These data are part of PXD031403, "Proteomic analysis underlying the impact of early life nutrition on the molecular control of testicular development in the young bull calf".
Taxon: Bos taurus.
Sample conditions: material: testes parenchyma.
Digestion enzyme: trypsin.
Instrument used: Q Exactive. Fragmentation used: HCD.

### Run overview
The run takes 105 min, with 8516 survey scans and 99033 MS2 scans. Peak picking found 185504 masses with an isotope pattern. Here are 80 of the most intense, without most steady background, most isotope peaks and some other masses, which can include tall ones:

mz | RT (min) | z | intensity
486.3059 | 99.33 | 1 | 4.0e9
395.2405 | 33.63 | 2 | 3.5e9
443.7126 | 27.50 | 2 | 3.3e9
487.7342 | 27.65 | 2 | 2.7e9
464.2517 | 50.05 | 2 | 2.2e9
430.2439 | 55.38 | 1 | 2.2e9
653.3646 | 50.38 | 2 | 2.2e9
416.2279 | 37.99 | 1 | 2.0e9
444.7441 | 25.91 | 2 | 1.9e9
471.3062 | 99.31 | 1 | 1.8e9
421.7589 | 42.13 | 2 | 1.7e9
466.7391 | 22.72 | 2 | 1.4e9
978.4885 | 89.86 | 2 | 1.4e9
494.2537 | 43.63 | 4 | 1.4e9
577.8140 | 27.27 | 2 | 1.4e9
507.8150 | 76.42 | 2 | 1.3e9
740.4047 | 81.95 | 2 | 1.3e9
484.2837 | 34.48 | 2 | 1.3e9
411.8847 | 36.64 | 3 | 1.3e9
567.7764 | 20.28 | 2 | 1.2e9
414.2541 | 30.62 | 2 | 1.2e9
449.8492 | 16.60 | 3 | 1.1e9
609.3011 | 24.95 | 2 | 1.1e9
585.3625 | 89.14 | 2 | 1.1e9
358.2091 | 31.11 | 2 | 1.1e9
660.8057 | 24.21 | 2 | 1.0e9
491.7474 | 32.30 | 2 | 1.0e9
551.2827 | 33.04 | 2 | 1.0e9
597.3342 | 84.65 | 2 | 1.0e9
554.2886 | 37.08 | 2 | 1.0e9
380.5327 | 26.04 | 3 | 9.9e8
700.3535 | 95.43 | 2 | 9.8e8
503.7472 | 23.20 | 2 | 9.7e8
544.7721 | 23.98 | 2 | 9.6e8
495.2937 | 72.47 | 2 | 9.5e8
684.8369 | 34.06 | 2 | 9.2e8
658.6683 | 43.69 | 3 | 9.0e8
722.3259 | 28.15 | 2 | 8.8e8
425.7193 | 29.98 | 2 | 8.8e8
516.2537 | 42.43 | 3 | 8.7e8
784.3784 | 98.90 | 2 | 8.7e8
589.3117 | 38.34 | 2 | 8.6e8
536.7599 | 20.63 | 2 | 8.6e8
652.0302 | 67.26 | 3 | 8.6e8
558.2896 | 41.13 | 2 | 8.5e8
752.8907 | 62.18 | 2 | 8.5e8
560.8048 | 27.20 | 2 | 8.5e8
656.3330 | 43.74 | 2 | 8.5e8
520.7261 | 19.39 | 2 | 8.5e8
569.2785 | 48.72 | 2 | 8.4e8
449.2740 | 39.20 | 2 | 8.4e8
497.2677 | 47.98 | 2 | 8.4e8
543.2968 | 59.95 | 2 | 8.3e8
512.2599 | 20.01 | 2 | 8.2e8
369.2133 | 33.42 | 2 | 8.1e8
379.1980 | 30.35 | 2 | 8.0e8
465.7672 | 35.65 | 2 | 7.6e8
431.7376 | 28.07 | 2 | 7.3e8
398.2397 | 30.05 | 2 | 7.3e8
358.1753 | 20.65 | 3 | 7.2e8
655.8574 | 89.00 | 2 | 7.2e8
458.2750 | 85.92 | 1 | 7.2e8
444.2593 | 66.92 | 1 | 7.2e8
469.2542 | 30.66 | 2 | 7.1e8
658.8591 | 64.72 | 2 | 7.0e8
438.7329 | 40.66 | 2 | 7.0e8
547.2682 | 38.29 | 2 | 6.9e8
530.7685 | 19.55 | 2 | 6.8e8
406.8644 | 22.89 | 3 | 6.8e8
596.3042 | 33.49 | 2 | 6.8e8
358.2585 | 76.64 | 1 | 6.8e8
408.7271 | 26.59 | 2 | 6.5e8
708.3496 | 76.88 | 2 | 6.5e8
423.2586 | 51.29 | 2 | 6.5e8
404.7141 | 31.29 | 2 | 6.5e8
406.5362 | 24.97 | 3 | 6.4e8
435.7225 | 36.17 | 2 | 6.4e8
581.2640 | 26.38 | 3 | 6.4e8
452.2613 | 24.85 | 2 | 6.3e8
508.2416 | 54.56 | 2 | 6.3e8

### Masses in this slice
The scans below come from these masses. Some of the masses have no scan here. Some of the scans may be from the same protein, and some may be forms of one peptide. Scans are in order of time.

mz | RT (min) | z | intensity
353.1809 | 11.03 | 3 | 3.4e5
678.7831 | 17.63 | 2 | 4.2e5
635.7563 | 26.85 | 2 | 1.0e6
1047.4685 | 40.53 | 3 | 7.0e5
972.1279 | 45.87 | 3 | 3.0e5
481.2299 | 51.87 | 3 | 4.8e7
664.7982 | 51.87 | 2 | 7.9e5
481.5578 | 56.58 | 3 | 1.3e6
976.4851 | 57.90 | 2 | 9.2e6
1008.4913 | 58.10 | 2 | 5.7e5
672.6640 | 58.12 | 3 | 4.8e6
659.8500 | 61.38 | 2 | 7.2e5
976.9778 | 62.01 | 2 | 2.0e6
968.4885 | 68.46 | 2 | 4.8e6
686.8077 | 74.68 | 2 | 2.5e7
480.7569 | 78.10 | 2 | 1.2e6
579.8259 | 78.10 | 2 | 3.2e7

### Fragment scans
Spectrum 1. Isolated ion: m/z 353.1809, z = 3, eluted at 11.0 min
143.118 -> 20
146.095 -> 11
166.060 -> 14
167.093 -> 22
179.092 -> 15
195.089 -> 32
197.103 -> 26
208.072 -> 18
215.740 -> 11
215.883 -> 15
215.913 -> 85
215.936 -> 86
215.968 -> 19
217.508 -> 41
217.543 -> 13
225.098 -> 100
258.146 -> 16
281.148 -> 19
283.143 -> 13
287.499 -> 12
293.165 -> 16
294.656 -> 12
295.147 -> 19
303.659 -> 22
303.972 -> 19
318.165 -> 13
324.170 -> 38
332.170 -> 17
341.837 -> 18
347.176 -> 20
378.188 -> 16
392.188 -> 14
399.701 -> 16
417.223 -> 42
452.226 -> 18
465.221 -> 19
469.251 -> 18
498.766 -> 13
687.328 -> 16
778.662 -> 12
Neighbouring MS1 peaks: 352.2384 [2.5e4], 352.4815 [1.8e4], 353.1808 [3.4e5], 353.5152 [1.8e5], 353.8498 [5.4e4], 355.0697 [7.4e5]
Marked peaks: 469.251 (y4) | 303.659 (y5^2 +H) | 332.170 (y6^2 +G) | 417.223 (y8^2 +GL) | 324.170 (y9^3 +H) | 225.098 (b2 +SH) | 452.226 (b5 +GLG) | 295.147 (b6^2 +H) | 392.188 (b8^2 +GH) | 258.146 (y2-17) | 197.103 (a2) | 347.176 (prec-18^3)
Leading candidate: SHGLGHGHQK
Conf.: firm
Not ruled out: -

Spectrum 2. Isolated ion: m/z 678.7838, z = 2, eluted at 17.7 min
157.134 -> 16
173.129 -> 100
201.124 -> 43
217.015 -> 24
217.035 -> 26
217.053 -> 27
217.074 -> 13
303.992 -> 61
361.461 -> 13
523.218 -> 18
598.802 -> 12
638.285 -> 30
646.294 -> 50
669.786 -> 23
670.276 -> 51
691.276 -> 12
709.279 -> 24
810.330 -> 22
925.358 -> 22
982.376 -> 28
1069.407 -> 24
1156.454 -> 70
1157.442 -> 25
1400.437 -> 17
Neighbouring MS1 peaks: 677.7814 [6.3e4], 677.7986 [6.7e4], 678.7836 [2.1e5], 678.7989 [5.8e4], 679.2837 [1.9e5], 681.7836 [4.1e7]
Marked peaks: 523.218 (y4) | 709.279 (y6 +GE) | 810.330 (y7 +T) | 925.358 (y8 +D) | 982.376 (y9 +G) | 1069.407 (y10 +S) | 1156.454 (y11 +S) | 201.124 (b2 +SL) | 691.276 (y6-18) | 173.129 (a2) | 669.786 (prec-18^2) | 670.276 (prec-17^2)
Leading candidate: SLSSGDTGEC[Carbamidomethyl]TDK
Conf.: firm
Not ruled out: -

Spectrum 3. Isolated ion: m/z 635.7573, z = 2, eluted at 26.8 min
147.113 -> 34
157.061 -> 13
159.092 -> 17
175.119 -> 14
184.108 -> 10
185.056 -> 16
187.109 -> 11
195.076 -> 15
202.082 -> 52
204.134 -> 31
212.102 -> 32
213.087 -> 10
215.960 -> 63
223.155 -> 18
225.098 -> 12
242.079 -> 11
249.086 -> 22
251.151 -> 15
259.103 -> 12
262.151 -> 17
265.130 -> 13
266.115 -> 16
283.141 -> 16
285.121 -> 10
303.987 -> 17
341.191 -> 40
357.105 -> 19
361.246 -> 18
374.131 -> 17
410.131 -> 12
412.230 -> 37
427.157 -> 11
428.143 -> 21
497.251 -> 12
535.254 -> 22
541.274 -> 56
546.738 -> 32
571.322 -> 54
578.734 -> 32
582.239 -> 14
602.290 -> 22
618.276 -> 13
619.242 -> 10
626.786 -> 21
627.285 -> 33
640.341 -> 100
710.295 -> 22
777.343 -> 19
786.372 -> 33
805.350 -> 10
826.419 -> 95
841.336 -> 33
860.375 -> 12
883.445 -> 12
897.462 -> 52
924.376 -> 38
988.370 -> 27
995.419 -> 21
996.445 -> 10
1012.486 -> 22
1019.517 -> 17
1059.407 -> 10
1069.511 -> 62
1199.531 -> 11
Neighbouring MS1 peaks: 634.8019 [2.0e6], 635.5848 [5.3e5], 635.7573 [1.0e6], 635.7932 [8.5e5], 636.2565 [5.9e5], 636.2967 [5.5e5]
Marked peaks: 175.119 (y1 +R) | 582.239 (y4 +EM[Oxidation]M) | 710.295 (y5 +Q) | 841.336 (y6 +M) | 988.370 (y7 +M[Oxidation]) | 1059.407 (y8 +A) | 578.734 (y9^2 +P) | 212.102 (b2 +NP) | 283.141 (b3 +A) | 924.376 (y7-64) | 546.738 (y9-64^2) | 195.076 (b2-17) | 265.130 (b3-18) | 266.115 (b3-17) | 184.108 (a2)
Leading candidate: NPAM[Oxidation]MQEM[Oxidation]MR
Conf.: tentative
Not ruled out: NPAM[Oxidation]MQEMM[Oxidation]R - tentative

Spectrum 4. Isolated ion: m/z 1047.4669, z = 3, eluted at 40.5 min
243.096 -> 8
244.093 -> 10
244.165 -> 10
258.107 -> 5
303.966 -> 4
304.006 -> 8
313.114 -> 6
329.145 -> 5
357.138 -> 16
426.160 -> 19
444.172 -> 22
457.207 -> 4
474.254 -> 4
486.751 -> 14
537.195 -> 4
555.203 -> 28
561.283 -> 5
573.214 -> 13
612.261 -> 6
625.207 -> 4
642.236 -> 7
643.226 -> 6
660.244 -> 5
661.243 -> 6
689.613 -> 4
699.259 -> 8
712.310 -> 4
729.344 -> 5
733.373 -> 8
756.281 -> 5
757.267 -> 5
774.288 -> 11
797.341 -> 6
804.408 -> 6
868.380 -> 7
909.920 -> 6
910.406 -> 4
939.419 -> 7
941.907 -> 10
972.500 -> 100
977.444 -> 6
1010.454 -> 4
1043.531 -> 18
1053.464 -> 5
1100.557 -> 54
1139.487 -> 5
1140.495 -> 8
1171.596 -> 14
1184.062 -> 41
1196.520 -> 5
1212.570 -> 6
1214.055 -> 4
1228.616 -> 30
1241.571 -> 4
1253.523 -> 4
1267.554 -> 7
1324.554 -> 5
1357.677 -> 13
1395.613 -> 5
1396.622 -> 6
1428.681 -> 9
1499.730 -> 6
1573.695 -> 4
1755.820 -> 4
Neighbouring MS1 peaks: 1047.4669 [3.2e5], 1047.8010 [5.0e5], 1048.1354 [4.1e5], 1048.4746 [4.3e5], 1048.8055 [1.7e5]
Marked peaks: 244.165 (y2 +PK) | 474.254 (y4 +TE) | 561.283 (y5 +S) | 733.373 (y7 +TA) | 804.408 (y8 +A) | 972.500 (y10 +PA) | 486.751 (y10^2) | 1043.531 (y11 +A) | 1100.557 (y12 +G) | 1171.596 (y13 +A) | 1228.616 (y14 +G) | 1357.677 (y15 +E) | 1428.681 (y16 +A) | 1499.730 (y17 +A) | 1755.820 (y20 +NAA) | 1184.062 (y26^2) | 1212.570 (y27^2 +G) | 243.096 (b2 +[Acetyl]-AE) | 357.138 (b3 +N) | 444.172 (b4 +S) | 573.214 (b5 +E) | 660.244 (b6 +S) | 774.288 (b8 +GG) | 426.160 (b4-18) | 555.203 (b5-18) | 642.236 (b6-18) | 643.226 (b6-17) | 699.259 (b7-18) | 756.281 (b8-18) | 757.267 (b8-17) | 329.145 (a3) | 244.093 (int(EN)) | 258.107 (int(AEG)) | 612.261 (int(PPSSQD))
Leading candidate: [Acetyl]-AENSESGGPPSSQDNAAAAEGAGAPAATASTEPK
Conf.: firm
Not ruled out: -

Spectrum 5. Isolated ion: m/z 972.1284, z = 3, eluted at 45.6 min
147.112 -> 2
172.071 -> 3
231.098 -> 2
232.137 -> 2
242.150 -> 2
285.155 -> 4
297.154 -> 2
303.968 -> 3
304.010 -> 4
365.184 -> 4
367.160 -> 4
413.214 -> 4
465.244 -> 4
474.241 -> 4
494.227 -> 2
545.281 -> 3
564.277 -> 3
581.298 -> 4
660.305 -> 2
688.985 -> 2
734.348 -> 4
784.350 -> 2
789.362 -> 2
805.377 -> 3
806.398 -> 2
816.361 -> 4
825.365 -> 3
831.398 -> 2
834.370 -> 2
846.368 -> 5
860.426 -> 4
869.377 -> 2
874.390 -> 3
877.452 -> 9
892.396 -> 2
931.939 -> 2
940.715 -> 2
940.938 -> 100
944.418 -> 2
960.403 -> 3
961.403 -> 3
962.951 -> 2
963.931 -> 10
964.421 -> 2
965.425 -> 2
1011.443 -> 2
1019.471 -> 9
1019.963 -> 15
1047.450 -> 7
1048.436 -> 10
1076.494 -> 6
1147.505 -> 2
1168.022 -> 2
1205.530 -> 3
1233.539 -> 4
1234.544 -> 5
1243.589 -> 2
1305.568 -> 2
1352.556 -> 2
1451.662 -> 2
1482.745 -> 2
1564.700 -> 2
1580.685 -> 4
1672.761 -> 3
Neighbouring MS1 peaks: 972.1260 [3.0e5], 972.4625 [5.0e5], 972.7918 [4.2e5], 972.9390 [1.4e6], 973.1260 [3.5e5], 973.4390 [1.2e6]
Marked peaks: 232.137 (y2 +GR) | 474.241 (y6) | 545.281 (y7 +A) | 660.305 (y8 +D) | 789.362 (y9 +E) | 846.368 (y10 +G) | 960.403 (y11 +N) | 1047.450 (y12 +S) | 1233.539 (y14 +SV) | 1019.471 (y23^2) | 172.071 (b2 +GN) | 285.155 (b3 +L) | 413.214 (b4 +Q) | 581.298 (b6 +PA) | 877.452 (b9 +PAQ) | 1243.589 (b13) | 1482.745 (b16 +PAA) | 564.277 (b6-17) | 860.426 (b9-17) | 297.154 (int(QPA)) | 367.160 (int(PPGD)) | 465.244 (int(PAPAQ)) | 961.403 (y11 isotope) | 1234.544 (y14 isotope)
Leading candidate: GNLQPAPAQPPGDPAAQASVSNGEDAGGGAGR
Conf.: firm
Not ruled out: -
Probably co-isolated: LAEQAERYDEM[Oxidation]VESMK (2+), giving 147.112 (y1) | 365.184 (y3) | 494.227 (y4) | 869.377 (y7) | 1076.494 (b9) | 1580.685 (b13)

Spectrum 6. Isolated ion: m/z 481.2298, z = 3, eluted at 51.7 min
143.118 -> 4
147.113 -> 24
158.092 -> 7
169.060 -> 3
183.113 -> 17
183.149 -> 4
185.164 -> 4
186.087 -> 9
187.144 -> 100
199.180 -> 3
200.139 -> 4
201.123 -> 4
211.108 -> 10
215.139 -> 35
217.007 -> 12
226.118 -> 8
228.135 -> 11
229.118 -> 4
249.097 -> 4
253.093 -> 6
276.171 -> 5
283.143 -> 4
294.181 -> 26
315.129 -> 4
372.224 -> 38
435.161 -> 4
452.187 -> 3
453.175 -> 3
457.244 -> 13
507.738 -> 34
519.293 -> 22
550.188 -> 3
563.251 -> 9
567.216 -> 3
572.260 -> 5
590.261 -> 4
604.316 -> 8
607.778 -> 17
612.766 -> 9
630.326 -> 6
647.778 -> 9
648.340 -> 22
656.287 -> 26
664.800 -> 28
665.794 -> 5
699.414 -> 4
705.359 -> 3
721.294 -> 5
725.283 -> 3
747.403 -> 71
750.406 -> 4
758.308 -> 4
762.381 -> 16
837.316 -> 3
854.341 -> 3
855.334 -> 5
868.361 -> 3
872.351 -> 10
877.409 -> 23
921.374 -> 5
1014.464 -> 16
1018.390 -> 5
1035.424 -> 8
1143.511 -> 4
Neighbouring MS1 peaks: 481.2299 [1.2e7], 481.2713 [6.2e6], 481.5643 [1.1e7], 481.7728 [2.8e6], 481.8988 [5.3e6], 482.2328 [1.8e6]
Marked peaks: 147.113 (y1 +K) | 294.181 (y2 +F) | 457.244 (y3 +Y) | 604.316 (y4 +F) | 705.359 (y5 +T) | 762.381 (y6 +G) | 877.409 (y7 +D) | 1014.464 (y8 +H) | 507.738 (y8^2) | 1143.511 (y9 +E) | 572.260 (y9^2) | 607.778 (y10^2 +A) | 664.800 (y11^2 +N) | 228.135 (b2 +LN) | 283.143 (b5^2 +AEH) | 276.171 (y2-18) | 563.251 (y9-18^2) | 656.287 (y11-17^2) | 211.108 (b2-17) | 200.139 (a2) | 315.129 (int(NAE)) | 452.187 (int(NAEH)) | 453.175 (int(AEHD))
Leading candidate: LNAEHDGTFYFK
Conf.: firm
Not ruled out: -

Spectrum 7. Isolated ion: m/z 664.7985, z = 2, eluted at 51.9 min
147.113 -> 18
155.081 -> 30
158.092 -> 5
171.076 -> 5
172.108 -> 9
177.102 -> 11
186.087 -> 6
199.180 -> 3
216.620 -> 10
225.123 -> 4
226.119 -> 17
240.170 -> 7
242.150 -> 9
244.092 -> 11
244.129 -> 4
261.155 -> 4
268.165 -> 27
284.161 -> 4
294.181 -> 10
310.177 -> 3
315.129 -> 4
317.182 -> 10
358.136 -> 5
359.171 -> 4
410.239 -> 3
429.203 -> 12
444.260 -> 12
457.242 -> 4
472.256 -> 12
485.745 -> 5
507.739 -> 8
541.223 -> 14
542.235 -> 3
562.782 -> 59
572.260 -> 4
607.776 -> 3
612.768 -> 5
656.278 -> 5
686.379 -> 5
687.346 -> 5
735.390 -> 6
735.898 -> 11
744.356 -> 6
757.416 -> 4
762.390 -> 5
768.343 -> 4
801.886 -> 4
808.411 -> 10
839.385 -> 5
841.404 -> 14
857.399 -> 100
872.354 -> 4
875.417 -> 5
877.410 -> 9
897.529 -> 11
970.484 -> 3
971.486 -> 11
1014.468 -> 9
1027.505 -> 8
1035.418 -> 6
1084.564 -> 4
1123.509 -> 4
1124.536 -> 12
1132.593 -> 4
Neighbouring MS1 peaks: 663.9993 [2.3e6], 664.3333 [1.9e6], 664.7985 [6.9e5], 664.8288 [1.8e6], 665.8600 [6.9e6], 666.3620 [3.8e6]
Against scan 6, the neutral mass is about 113.09 Da lighter. The two peak together, so the shorter may have broken off the longer in the ion source. Shared peaks include that scan's y2, y3, y6, y7, y8, y8^2, y9^2 and y10^2.
Marked peaks: 147.113 (y1 +K) | 294.181 (y2 +F) | 457.242 (y3 +Y) | 762.390 (y6 +GTF) | 877.410 (y7 +D) | 1014.468 (y8 +H) | 507.739 (y8^2) | 572.260 (y9^2 +E) | 607.776 (y10^2 +A) | 186.087 (b2 +NA) | 315.129 (b3 +E) | 872.354 (b8) | 1035.418 (b9 +Y) | 687.346 (y5-18) | 158.092 (a2) | 656.278 (prec-17^2)
Leading candidate: NAEHDGTFYFK
Conf.: firm
Not ruled out: -

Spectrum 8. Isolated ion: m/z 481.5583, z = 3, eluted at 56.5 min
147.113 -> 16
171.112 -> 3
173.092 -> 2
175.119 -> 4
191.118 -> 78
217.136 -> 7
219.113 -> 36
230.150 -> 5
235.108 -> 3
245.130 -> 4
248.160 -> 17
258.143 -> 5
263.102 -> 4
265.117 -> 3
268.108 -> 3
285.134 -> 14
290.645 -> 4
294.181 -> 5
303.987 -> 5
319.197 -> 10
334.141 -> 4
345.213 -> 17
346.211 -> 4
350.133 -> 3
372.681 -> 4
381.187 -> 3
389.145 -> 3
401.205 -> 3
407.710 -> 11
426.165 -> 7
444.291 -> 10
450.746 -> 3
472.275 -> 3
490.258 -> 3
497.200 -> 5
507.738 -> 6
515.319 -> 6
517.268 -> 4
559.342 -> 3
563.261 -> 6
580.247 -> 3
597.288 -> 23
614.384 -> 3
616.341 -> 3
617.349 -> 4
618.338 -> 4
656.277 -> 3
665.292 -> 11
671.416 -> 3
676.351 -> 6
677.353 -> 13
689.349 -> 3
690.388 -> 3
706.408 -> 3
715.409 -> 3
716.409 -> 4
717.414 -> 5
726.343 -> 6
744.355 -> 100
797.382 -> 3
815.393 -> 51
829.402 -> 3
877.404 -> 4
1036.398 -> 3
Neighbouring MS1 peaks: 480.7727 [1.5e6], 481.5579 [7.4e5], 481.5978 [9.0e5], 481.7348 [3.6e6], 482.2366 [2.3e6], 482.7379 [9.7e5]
Marked peaks: 147.113 (y1 +K) | 294.181 (y2 +F) | 877.404 (y7) | 507.738 (y8^2 +H) | 665.292 (y11^2 +N[Deamidated]AE) | 656.277 (y11-18^2)
Leading candidate: LN[Deamidated]AEHDGTFYFK
Conf.: tentative
Not ruled out: -

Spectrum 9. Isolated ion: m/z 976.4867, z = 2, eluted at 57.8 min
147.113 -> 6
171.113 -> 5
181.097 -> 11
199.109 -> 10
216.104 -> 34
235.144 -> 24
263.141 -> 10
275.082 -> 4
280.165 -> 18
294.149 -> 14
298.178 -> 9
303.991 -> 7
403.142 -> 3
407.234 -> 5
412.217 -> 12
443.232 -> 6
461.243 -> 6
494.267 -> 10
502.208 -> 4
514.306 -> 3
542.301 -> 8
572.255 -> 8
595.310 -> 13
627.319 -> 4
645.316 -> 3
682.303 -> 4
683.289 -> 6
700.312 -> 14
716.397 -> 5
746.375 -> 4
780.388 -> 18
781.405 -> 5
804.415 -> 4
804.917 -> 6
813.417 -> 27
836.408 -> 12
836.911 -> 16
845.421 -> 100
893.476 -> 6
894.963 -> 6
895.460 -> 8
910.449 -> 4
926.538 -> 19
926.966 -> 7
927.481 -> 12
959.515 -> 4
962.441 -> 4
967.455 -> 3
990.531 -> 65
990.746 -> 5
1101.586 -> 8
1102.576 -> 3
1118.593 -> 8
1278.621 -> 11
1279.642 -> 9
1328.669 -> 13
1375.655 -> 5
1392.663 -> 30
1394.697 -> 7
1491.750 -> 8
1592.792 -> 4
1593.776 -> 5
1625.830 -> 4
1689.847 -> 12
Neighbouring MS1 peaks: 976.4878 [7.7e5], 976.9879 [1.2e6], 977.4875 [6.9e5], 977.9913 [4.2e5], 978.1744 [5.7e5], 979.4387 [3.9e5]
Marked peaks: 147.113 (y1 +K) | 294.149 (y2 +M[Oxidation]) | 407.234 (y3 +L) | 494.267 (y4 +S) | 595.310 (y5 +T) | 780.388 (y7 +GQ) | 893.476 (y8 +L) | 990.531 (y9 +P) | 1118.593 (y10 +Q) | 1278.621 (y11 +C[Carbamidomethyl]) | 1392.663 (y12 +N) | 1491.750 (y13 +V) | 746.375 (y13^2) | 1592.792 (y14 +T) | 1689.847 (y15 +P) | 845.421 (y15^2) | 926.966 (y16^2 +Y) | 263.141 (b2 +VY) | 461.243 (b4 +PT) | 962.441 (b8) | 716.397 (y7-64) | 926.538 (y9-64) | 1328.669 (y12-64) | 1375.655 (y12-17) | 1625.830 (y15-64) | 836.408 (y15-18^2) | 836.911 (y15-17^2) | 443.232 (b4-18) | 542.301 (b5-18) | 235.144 (a2) | 171.113 (int(LG)) | 181.097 (int(PT-18)) | 199.109 (int(PT)) | 275.082 (int(NC[Carbamidomethyl])) | 280.165 (int(PTV-18)) | 298.178 (int(PTV)) | 403.142 (int(NC[Carbamidomethyl]Q)) | 502.208 (int(VNC[Carbamidomethyl]Q)) | 572.255 (int(PTVNC[Carbamidomethyl])) | 700.312 (int(PTVNC[Carbamidomethyl]Q))
Leading candidate: VYPTVNC[Carbamidomethyl]QPLGQTSLM[Oxidation]K
Conf.: firm
Not ruled out: -

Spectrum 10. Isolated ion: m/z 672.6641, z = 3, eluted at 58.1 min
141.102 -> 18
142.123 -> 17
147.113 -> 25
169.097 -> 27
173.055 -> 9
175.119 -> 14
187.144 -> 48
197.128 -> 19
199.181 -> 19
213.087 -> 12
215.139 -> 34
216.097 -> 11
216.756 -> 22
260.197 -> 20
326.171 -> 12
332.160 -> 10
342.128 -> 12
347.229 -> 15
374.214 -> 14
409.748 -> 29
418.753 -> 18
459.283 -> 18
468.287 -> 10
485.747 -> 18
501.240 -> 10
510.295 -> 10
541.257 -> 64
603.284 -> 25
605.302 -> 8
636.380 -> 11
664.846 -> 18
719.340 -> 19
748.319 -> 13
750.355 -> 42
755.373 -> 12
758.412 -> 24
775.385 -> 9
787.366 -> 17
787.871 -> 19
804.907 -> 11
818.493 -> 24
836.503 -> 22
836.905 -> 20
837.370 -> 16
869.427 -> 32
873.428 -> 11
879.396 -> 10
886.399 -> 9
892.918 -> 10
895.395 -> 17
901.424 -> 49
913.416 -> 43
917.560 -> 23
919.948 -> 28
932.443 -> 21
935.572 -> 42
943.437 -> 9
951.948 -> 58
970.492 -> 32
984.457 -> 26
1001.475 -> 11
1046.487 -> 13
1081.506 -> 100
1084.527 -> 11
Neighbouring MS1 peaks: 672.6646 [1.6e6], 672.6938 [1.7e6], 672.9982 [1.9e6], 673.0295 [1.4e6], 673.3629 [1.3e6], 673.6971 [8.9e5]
Marked peaks: 147.113 (y1 +K) | 260.197 (y2 +L) | 347.229 (y3 +S) | 510.295 (y4 +Y) | 758.412 (y6 +TF) | 873.428 (y7 +D) | 970.492 (y8 +P) | 485.747 (y8^2) | 1084.527 (y9 +N) | 787.366 (y13^2) | 836.905 (y14^2 +V) | 901.424 (y15^2 +E) | 951.948 (y16^2 +T) | 215.139 (b2 +IT) | 932.443 (b8) | 1046.487 (b9 +N) | 755.373 (y13-64^2) | 804.907 (y14-64^2) | 869.427 (y15-64^2) | 892.918 (y15-17^2) | 919.948 (y16-64^2) | 943.437 (y16-17^2) | 197.128 (b2-18) | 326.171 (b3-18) | 187.144 (a2) | 787.871 (y13^2 isotope)
Leading candidate: ITEVARM[Oxidation]DNPDTFYSLK
Conf.: firm
Not ruled out: -

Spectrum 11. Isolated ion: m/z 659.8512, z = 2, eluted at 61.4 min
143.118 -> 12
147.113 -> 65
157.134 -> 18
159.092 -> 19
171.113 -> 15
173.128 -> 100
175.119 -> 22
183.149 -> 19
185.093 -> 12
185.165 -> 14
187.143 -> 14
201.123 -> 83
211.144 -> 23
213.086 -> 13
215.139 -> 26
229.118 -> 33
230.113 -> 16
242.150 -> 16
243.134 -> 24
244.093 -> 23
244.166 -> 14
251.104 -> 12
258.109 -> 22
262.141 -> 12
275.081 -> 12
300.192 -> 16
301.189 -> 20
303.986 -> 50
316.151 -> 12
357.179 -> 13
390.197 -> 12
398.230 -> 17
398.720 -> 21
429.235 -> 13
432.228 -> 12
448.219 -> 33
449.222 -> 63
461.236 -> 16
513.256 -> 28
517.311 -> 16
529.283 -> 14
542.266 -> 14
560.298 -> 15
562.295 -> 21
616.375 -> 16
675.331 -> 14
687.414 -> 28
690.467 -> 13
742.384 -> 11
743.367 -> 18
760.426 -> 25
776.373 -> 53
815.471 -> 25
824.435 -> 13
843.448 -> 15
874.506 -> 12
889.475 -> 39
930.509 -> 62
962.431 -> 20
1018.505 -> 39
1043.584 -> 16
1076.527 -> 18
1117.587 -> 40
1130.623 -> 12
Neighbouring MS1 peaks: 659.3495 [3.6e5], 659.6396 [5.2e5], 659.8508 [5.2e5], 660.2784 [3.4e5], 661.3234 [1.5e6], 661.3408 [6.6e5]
Marked peaks: 175.119 (y1 +R) | 517.311 (y5) | 616.375 (y6 +V) | 687.414 (y7 +A) | 815.471 (y9 +GA) | 930.509 (y10 +D) | 1043.584 (y11 +L) | 1130.623 (y12 +S) | 258.109 (b3-18)
Leading candidate: TSSLDGAAVAALSR
Conf.: good
Not ruled out: -
Probably co-isolated: SIVELTDVANEK (2+), giving 147.113 (y1) | 201.123 (b2) | 300.192 (b3) | 390.197 (y3) | 429.235 (b4) | 461.236 (y4) | 675.331 (y6) | 1018.505 (y9)

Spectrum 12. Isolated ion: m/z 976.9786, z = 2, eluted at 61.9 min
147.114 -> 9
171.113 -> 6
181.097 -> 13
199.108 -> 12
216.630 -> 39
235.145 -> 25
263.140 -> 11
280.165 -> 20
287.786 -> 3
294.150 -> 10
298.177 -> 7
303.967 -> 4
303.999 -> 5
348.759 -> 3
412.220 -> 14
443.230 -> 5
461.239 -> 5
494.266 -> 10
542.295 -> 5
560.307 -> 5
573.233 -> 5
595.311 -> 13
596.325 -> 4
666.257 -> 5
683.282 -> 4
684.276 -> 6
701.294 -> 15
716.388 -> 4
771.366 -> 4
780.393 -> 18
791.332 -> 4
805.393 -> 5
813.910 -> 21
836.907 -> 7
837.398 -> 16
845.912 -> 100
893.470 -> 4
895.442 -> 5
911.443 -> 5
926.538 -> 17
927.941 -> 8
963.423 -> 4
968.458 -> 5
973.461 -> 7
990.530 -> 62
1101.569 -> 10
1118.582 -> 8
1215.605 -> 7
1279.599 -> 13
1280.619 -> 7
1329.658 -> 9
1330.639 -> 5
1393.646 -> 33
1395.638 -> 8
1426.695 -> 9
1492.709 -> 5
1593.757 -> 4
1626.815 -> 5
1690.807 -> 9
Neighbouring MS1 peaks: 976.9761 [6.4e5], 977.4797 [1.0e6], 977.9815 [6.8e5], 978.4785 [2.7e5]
Marked peaks: 147.114 (y1 +K) | 294.150 (y2 +M[Oxidation]) | 494.266 (y4 +SL) | 595.311 (y5 +T) | 780.393 (y7 +GQ) | 893.470 (y8 +L) | 990.530 (y9 +P) | 1118.582 (y10 +Q) | 1393.646 (y12 +N[Deamidated]C[Carbamidomethyl]) | 1492.709 (y13 +V) | 1593.757 (y14 +T) | 1690.807 (y15 +P) | 845.912 (y15^2) | 263.140 (b2 +VY) | 461.239 (b4 +PT) | 560.307 (b5 +V) | 963.423 (b8 +N[Deamidated]C[Carbamidomethyl]Q) | 716.388 (y7-64) | 1101.569 (y10-17) | 1626.815 (y15-64) | 813.910 (y15-64^2) | 836.907 (y15-18^2) | 837.398 (y15-17^2) | 443.230 (b4-18) | 542.295 (b5-18) | 235.145 (a2) | 968.458 (prec-17^2) | 171.113 (int(LG)) | 181.097 (int(PT-18)) | 199.108 (int(PT)) | 280.165 (int(PTV-18)) | 298.177 (int(PTV)) | 573.233 (int(PTVN[Deamidated]C[Carbamidomethyl])) | 701.294 (int(PTVN[Deamidated]C[Carbamidomethyl]Q))
Leading candidate: VYPTVN[Deamidated]C[Carbamidomethyl]QPLGQTSLM[Oxidation]K
Conf.: tentative
Not ruled out: VYPTVNC[Carbamidomethyl]Q[Deamidated]PLGQTSLM[Oxidation]K - tentative

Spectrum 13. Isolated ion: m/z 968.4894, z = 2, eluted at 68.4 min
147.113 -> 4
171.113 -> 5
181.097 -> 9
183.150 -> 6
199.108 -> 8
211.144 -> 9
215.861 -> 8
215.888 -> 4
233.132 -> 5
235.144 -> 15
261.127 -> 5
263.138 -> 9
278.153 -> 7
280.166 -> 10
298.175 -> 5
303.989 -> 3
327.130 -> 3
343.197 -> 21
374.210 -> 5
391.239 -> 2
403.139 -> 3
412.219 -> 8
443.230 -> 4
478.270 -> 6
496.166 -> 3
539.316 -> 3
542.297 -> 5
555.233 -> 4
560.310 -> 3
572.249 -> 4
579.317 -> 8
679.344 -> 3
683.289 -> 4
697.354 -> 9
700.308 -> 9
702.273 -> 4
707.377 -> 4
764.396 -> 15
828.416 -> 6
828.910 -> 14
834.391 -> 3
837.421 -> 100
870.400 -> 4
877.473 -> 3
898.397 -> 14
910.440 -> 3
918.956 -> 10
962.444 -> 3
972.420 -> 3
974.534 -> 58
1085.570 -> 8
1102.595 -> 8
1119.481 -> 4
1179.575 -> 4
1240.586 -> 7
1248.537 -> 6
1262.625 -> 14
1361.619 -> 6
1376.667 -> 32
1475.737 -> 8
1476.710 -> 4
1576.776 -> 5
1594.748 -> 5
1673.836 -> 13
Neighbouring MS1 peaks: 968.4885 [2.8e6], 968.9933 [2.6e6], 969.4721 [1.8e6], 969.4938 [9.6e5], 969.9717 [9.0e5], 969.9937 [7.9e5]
Against scan 9, the neutral mass is about 15.99 Da lighter. Recurring here: scan 9's b2, b8 and y1. Shifted by that mass: scan 9's y2 to 278.153, y3 to 391.239, y4 to 478.270, y5 to 579.317, y7 to 764.396.
Marked peaks: 147.113 (y1 +K) | 278.153 (y2 +M) | 391.239 (y3 +L) | 478.270 (y4 +S) | 579.317 (y5 +T) | 707.377 (y6 +Q) | 764.396 (y7 +G) | 877.473 (y8 +L) | 974.534 (y9 +P) | 1102.595 (y10 +Q) | 1262.625 (y11 +C[Carbamidomethyl]) | 1376.667 (y12 +N) | 1475.737 (y13 +V) | 1576.776 (y14 +T) | 1673.836 (y15 +P) | 837.421 (y15^2) | 918.956 (y16^2 +Y) | 263.138 (b2 +VY) | 560.310 (b5 +PTV) | 962.444 (b8 +NC[Carbamidomethyl]Q) | 261.127 (y2-17) | 374.210 (y3-17) | 1085.570 (y10-17) | 828.416 (y15-18^2) | 828.910 (y15-17^2) | 910.440 (y16-17^2) | 443.230 (b4-18) | 542.297 (b5-18) | 235.144 (a2) | 171.113 (int(LG)) | 181.097 (int(PT-18)) | 183.150 (int(PL-28)) | 199.108 (int(PT)) | 211.144 (int(PL)) | 280.166 (int(PTV-18)) | 298.175 (int(PTV)) | 403.139 (int(NC[Carbamidomethyl]Q)) | 412.219 (int(PTVN)) | 572.249 (int(PTVNC[Carbamidomethyl])) | 700.308 (int(PTVNC[Carbamidomethyl]Q))
Leading candidate: VYPTVNC[Carbamidomethyl]QPLGQTSLMK
Conf.: firm
Not ruled out: -

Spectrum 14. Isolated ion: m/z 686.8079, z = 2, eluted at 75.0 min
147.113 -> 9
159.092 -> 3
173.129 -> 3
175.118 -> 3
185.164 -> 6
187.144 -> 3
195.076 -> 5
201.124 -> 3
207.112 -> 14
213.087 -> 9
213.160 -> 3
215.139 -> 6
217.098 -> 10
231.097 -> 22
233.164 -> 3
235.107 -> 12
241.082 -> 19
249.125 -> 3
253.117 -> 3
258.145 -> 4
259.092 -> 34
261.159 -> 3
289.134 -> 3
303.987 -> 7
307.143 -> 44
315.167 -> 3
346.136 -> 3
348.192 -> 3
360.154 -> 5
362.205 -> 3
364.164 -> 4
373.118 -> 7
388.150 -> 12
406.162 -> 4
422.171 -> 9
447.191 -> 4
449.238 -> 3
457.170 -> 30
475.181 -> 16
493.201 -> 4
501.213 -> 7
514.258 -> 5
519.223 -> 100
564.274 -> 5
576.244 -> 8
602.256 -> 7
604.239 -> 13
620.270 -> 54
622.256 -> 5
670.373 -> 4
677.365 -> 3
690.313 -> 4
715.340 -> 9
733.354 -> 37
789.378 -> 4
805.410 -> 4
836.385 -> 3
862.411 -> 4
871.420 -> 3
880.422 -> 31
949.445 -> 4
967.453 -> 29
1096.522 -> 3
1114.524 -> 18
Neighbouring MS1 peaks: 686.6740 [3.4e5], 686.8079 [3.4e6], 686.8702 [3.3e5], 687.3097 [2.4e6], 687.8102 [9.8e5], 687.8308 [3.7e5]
Marked peaks: 147.113 (y1 +K) | 307.143 (y2 +C[Carbamidomethyl]) | 422.171 (y3 +D) | 519.223 (y4 +P) | 620.270 (y5 +T) | 733.354 (y6 +L) | 880.422 (y7 +F) | 967.453 (y8 +S) | 1114.524 (y9 +F) | 259.092 (b2 +EE) | 406.162 (b3 +F) | 289.134 (y2-18) | 501.213 (y4-18) | 602.256 (y5-18) | 715.340 (y6-18) | 862.411 (y7-18) | 949.445 (y8-18) | 1096.522 (y9-18) | 241.082 (b2-18) | 388.150 (b3-18) | 475.181 (b4-18) | 622.256 (b5-18) | 836.385 (b7-18) | 231.097 (a2) | 187.144 (int(LT-28)) | 207.112 (int(FS-28)) | 213.087 (int(PD)) | 215.139 (int(LT)) | 217.098 (int(FS-18)) | 233.164 (int(FL-28)) | 235.107 (int(FS)) | 261.159 (int(FL)) | 348.192 (int(SFL)) | 362.205 (int(FLT)) | 373.118 (int(PDC[Carbamidomethyl])) | 449.238 (int(SFLT))
Leading candidate: EEFSFLTPDC[Carbamidomethyl]K
Conf.: firm
Not ruled out: -

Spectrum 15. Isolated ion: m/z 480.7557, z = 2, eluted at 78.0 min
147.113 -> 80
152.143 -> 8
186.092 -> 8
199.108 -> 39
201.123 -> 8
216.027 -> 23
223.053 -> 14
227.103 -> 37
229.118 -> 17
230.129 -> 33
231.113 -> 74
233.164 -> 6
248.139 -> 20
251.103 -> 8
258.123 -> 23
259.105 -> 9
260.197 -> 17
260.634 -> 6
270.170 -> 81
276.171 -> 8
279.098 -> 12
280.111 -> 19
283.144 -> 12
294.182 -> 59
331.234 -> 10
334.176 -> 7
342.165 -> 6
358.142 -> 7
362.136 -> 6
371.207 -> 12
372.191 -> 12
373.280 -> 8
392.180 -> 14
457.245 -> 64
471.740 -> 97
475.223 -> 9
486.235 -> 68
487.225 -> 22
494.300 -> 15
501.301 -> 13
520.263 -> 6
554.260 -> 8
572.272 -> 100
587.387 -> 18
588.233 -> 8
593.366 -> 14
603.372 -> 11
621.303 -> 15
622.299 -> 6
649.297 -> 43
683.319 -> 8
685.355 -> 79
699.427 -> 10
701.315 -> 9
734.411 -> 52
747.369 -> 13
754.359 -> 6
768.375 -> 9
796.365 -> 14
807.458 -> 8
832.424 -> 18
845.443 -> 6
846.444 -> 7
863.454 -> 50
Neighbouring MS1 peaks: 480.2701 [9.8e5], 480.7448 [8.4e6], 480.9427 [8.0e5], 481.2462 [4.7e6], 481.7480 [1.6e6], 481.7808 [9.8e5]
Marked peaks: 147.113 (y1 +K) | 260.197 (y2 +L) | 373.280 (y3 +L) | 603.372 (y5 +TE) | 734.411 (y6 +M) | 863.454 (y7 +E) | 227.103 (b2 +PE) | 358.142 (b3 +M) | 588.233 (b5 +TE) | 701.315 (b6 +L) | 845.443 (y7-18) | 199.108 (a2) | 362.136 (int(EMT)) | 475.223 (int(MTEL))
Leading candidate: PEMTELLK
Conf.: firm
Not ruled out: -

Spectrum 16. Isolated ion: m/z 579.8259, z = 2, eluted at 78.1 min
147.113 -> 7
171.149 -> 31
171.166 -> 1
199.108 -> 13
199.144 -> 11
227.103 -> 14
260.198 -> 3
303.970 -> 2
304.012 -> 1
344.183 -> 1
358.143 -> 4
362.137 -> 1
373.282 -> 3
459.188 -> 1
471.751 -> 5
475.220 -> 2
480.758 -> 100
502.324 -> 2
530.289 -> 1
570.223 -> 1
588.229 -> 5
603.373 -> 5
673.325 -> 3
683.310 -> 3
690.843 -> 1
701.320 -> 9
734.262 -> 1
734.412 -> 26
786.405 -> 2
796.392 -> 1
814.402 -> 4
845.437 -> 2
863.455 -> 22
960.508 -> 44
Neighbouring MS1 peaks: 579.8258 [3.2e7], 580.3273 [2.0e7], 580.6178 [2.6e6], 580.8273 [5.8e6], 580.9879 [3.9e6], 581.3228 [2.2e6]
Compared with scan 15, the neutral mass is about 198.14 Da heavier. The two peak together, so the shorter may have broken off the longer in the ion source. Shared peaks include scan 15's y1, y2, y3, y5, y6 and y7.
Marked peaks: 147.113 (y1 +K) | 260.198 (y2 +L) | 373.282 (y3 +L) | 502.324 (y4 +E) | 603.373 (y5 +T) | 734.412 (y6 +M) | 863.455 (y7 +E) | 960.508 (y8 +P) | 480.758 (y8^2) | 530.289 (y9^2 +V) | 199.144 (b2 +VV) | 845.437 (y7-18) | 471.751 (y8-18^2) | 171.149 (a2) | 199.108 (int(PE-28)) | 227.103 (int(PE)) | 344.183 (int(TEL)) | 358.143 (int(PEM)) | 362.137 (int(EMT)) | 459.188 (int(PEMT)) | 475.220 (int(MTEL)) | 701.320 (int(PEMTEL))
Leading candidate: VVPEMTELLK
Conf.: firm
Not ruled out: -

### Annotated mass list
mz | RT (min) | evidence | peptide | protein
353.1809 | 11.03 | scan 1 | SHGLGHGHQK | KNG2 (or a close relative)
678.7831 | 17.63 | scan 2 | SLSSGDTGEC[Carbamidomethyl]TDK | KNG2 (or a close relative)
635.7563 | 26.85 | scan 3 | NPAM[Oxidation]MQEM[Oxidation]MR (site uncertain) | UBQLN1
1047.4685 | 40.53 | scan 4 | [Acetyl]-AENSESGGPPSSQDNAAAAEGAGAPAATASTEPK | UBQLN1
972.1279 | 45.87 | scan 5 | GNLQPAPAQPPGDPAAQASVSNGEDAGGGAGR | UBFD1
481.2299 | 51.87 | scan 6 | LNAEHDGTFYFK | KNG2
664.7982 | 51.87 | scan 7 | NAEHDGTFYFK | KNG2
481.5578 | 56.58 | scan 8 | LN[Deamidated]AEHDGTFYFK (only a guess) | KNG2, if the peptide is right
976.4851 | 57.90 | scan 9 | VYPTVNC[Carbamidomethyl]QPLGQTSLM[Oxidation]K | KNG2 (or a close relative)
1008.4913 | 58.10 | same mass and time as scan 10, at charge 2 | ITEVARM[Oxidation]DNPDTFYSLK | KNG2 (or a close relative)
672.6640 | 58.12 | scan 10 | ITEVARM[Oxidation]DNPDTFYSLK | KNG2 (or a close relative)
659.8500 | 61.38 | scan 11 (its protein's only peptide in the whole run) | TSSLDGAAVAALSR | ARHGAP22 (rests on one peptide)
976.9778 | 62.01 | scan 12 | VYPTVN[Deamidated]C[Carbamidomethyl]QPLGQTSLM[Oxidation]K (site uncertain) | KNG2 (or a close relative)
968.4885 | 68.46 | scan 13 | VYPTVNC[Carbamidomethyl]QPLGQTSLMK | KNG2 (or a close relative)
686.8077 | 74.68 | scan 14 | EEFSFLTPDC[Carbamidomethyl]K | KNG2 (or a close relative)
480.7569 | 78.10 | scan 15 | PEMTELLK | ETFA
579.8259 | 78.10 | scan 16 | VVPEMTELLK | ETFA

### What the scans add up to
- Scans 1, 2, 6, 7, 9, 10, 12, 13 and 14: 7 peptides of Kininogen-2 (KNG2, P01045). These scans cover residues 58-74, 208-231, 286-297, 361-377 and 456-465 of its 619 residues. 5 of the peptides could also come from a close relative. Scan 8 may belong here too.
- Scans 3 and 4: 2 peptides of Retina ubiquilin (UBQLN1, Q95M59). These scans cover residues 2-35 and 244-253 of its 595 residues.
- Scans 15 and 16: 2 peptides of Electron transfer flavoprotein subunit alpha, mitochondrial (ETFA, Q2KJE4). These scans cover residues 322-331 of its 333 residues.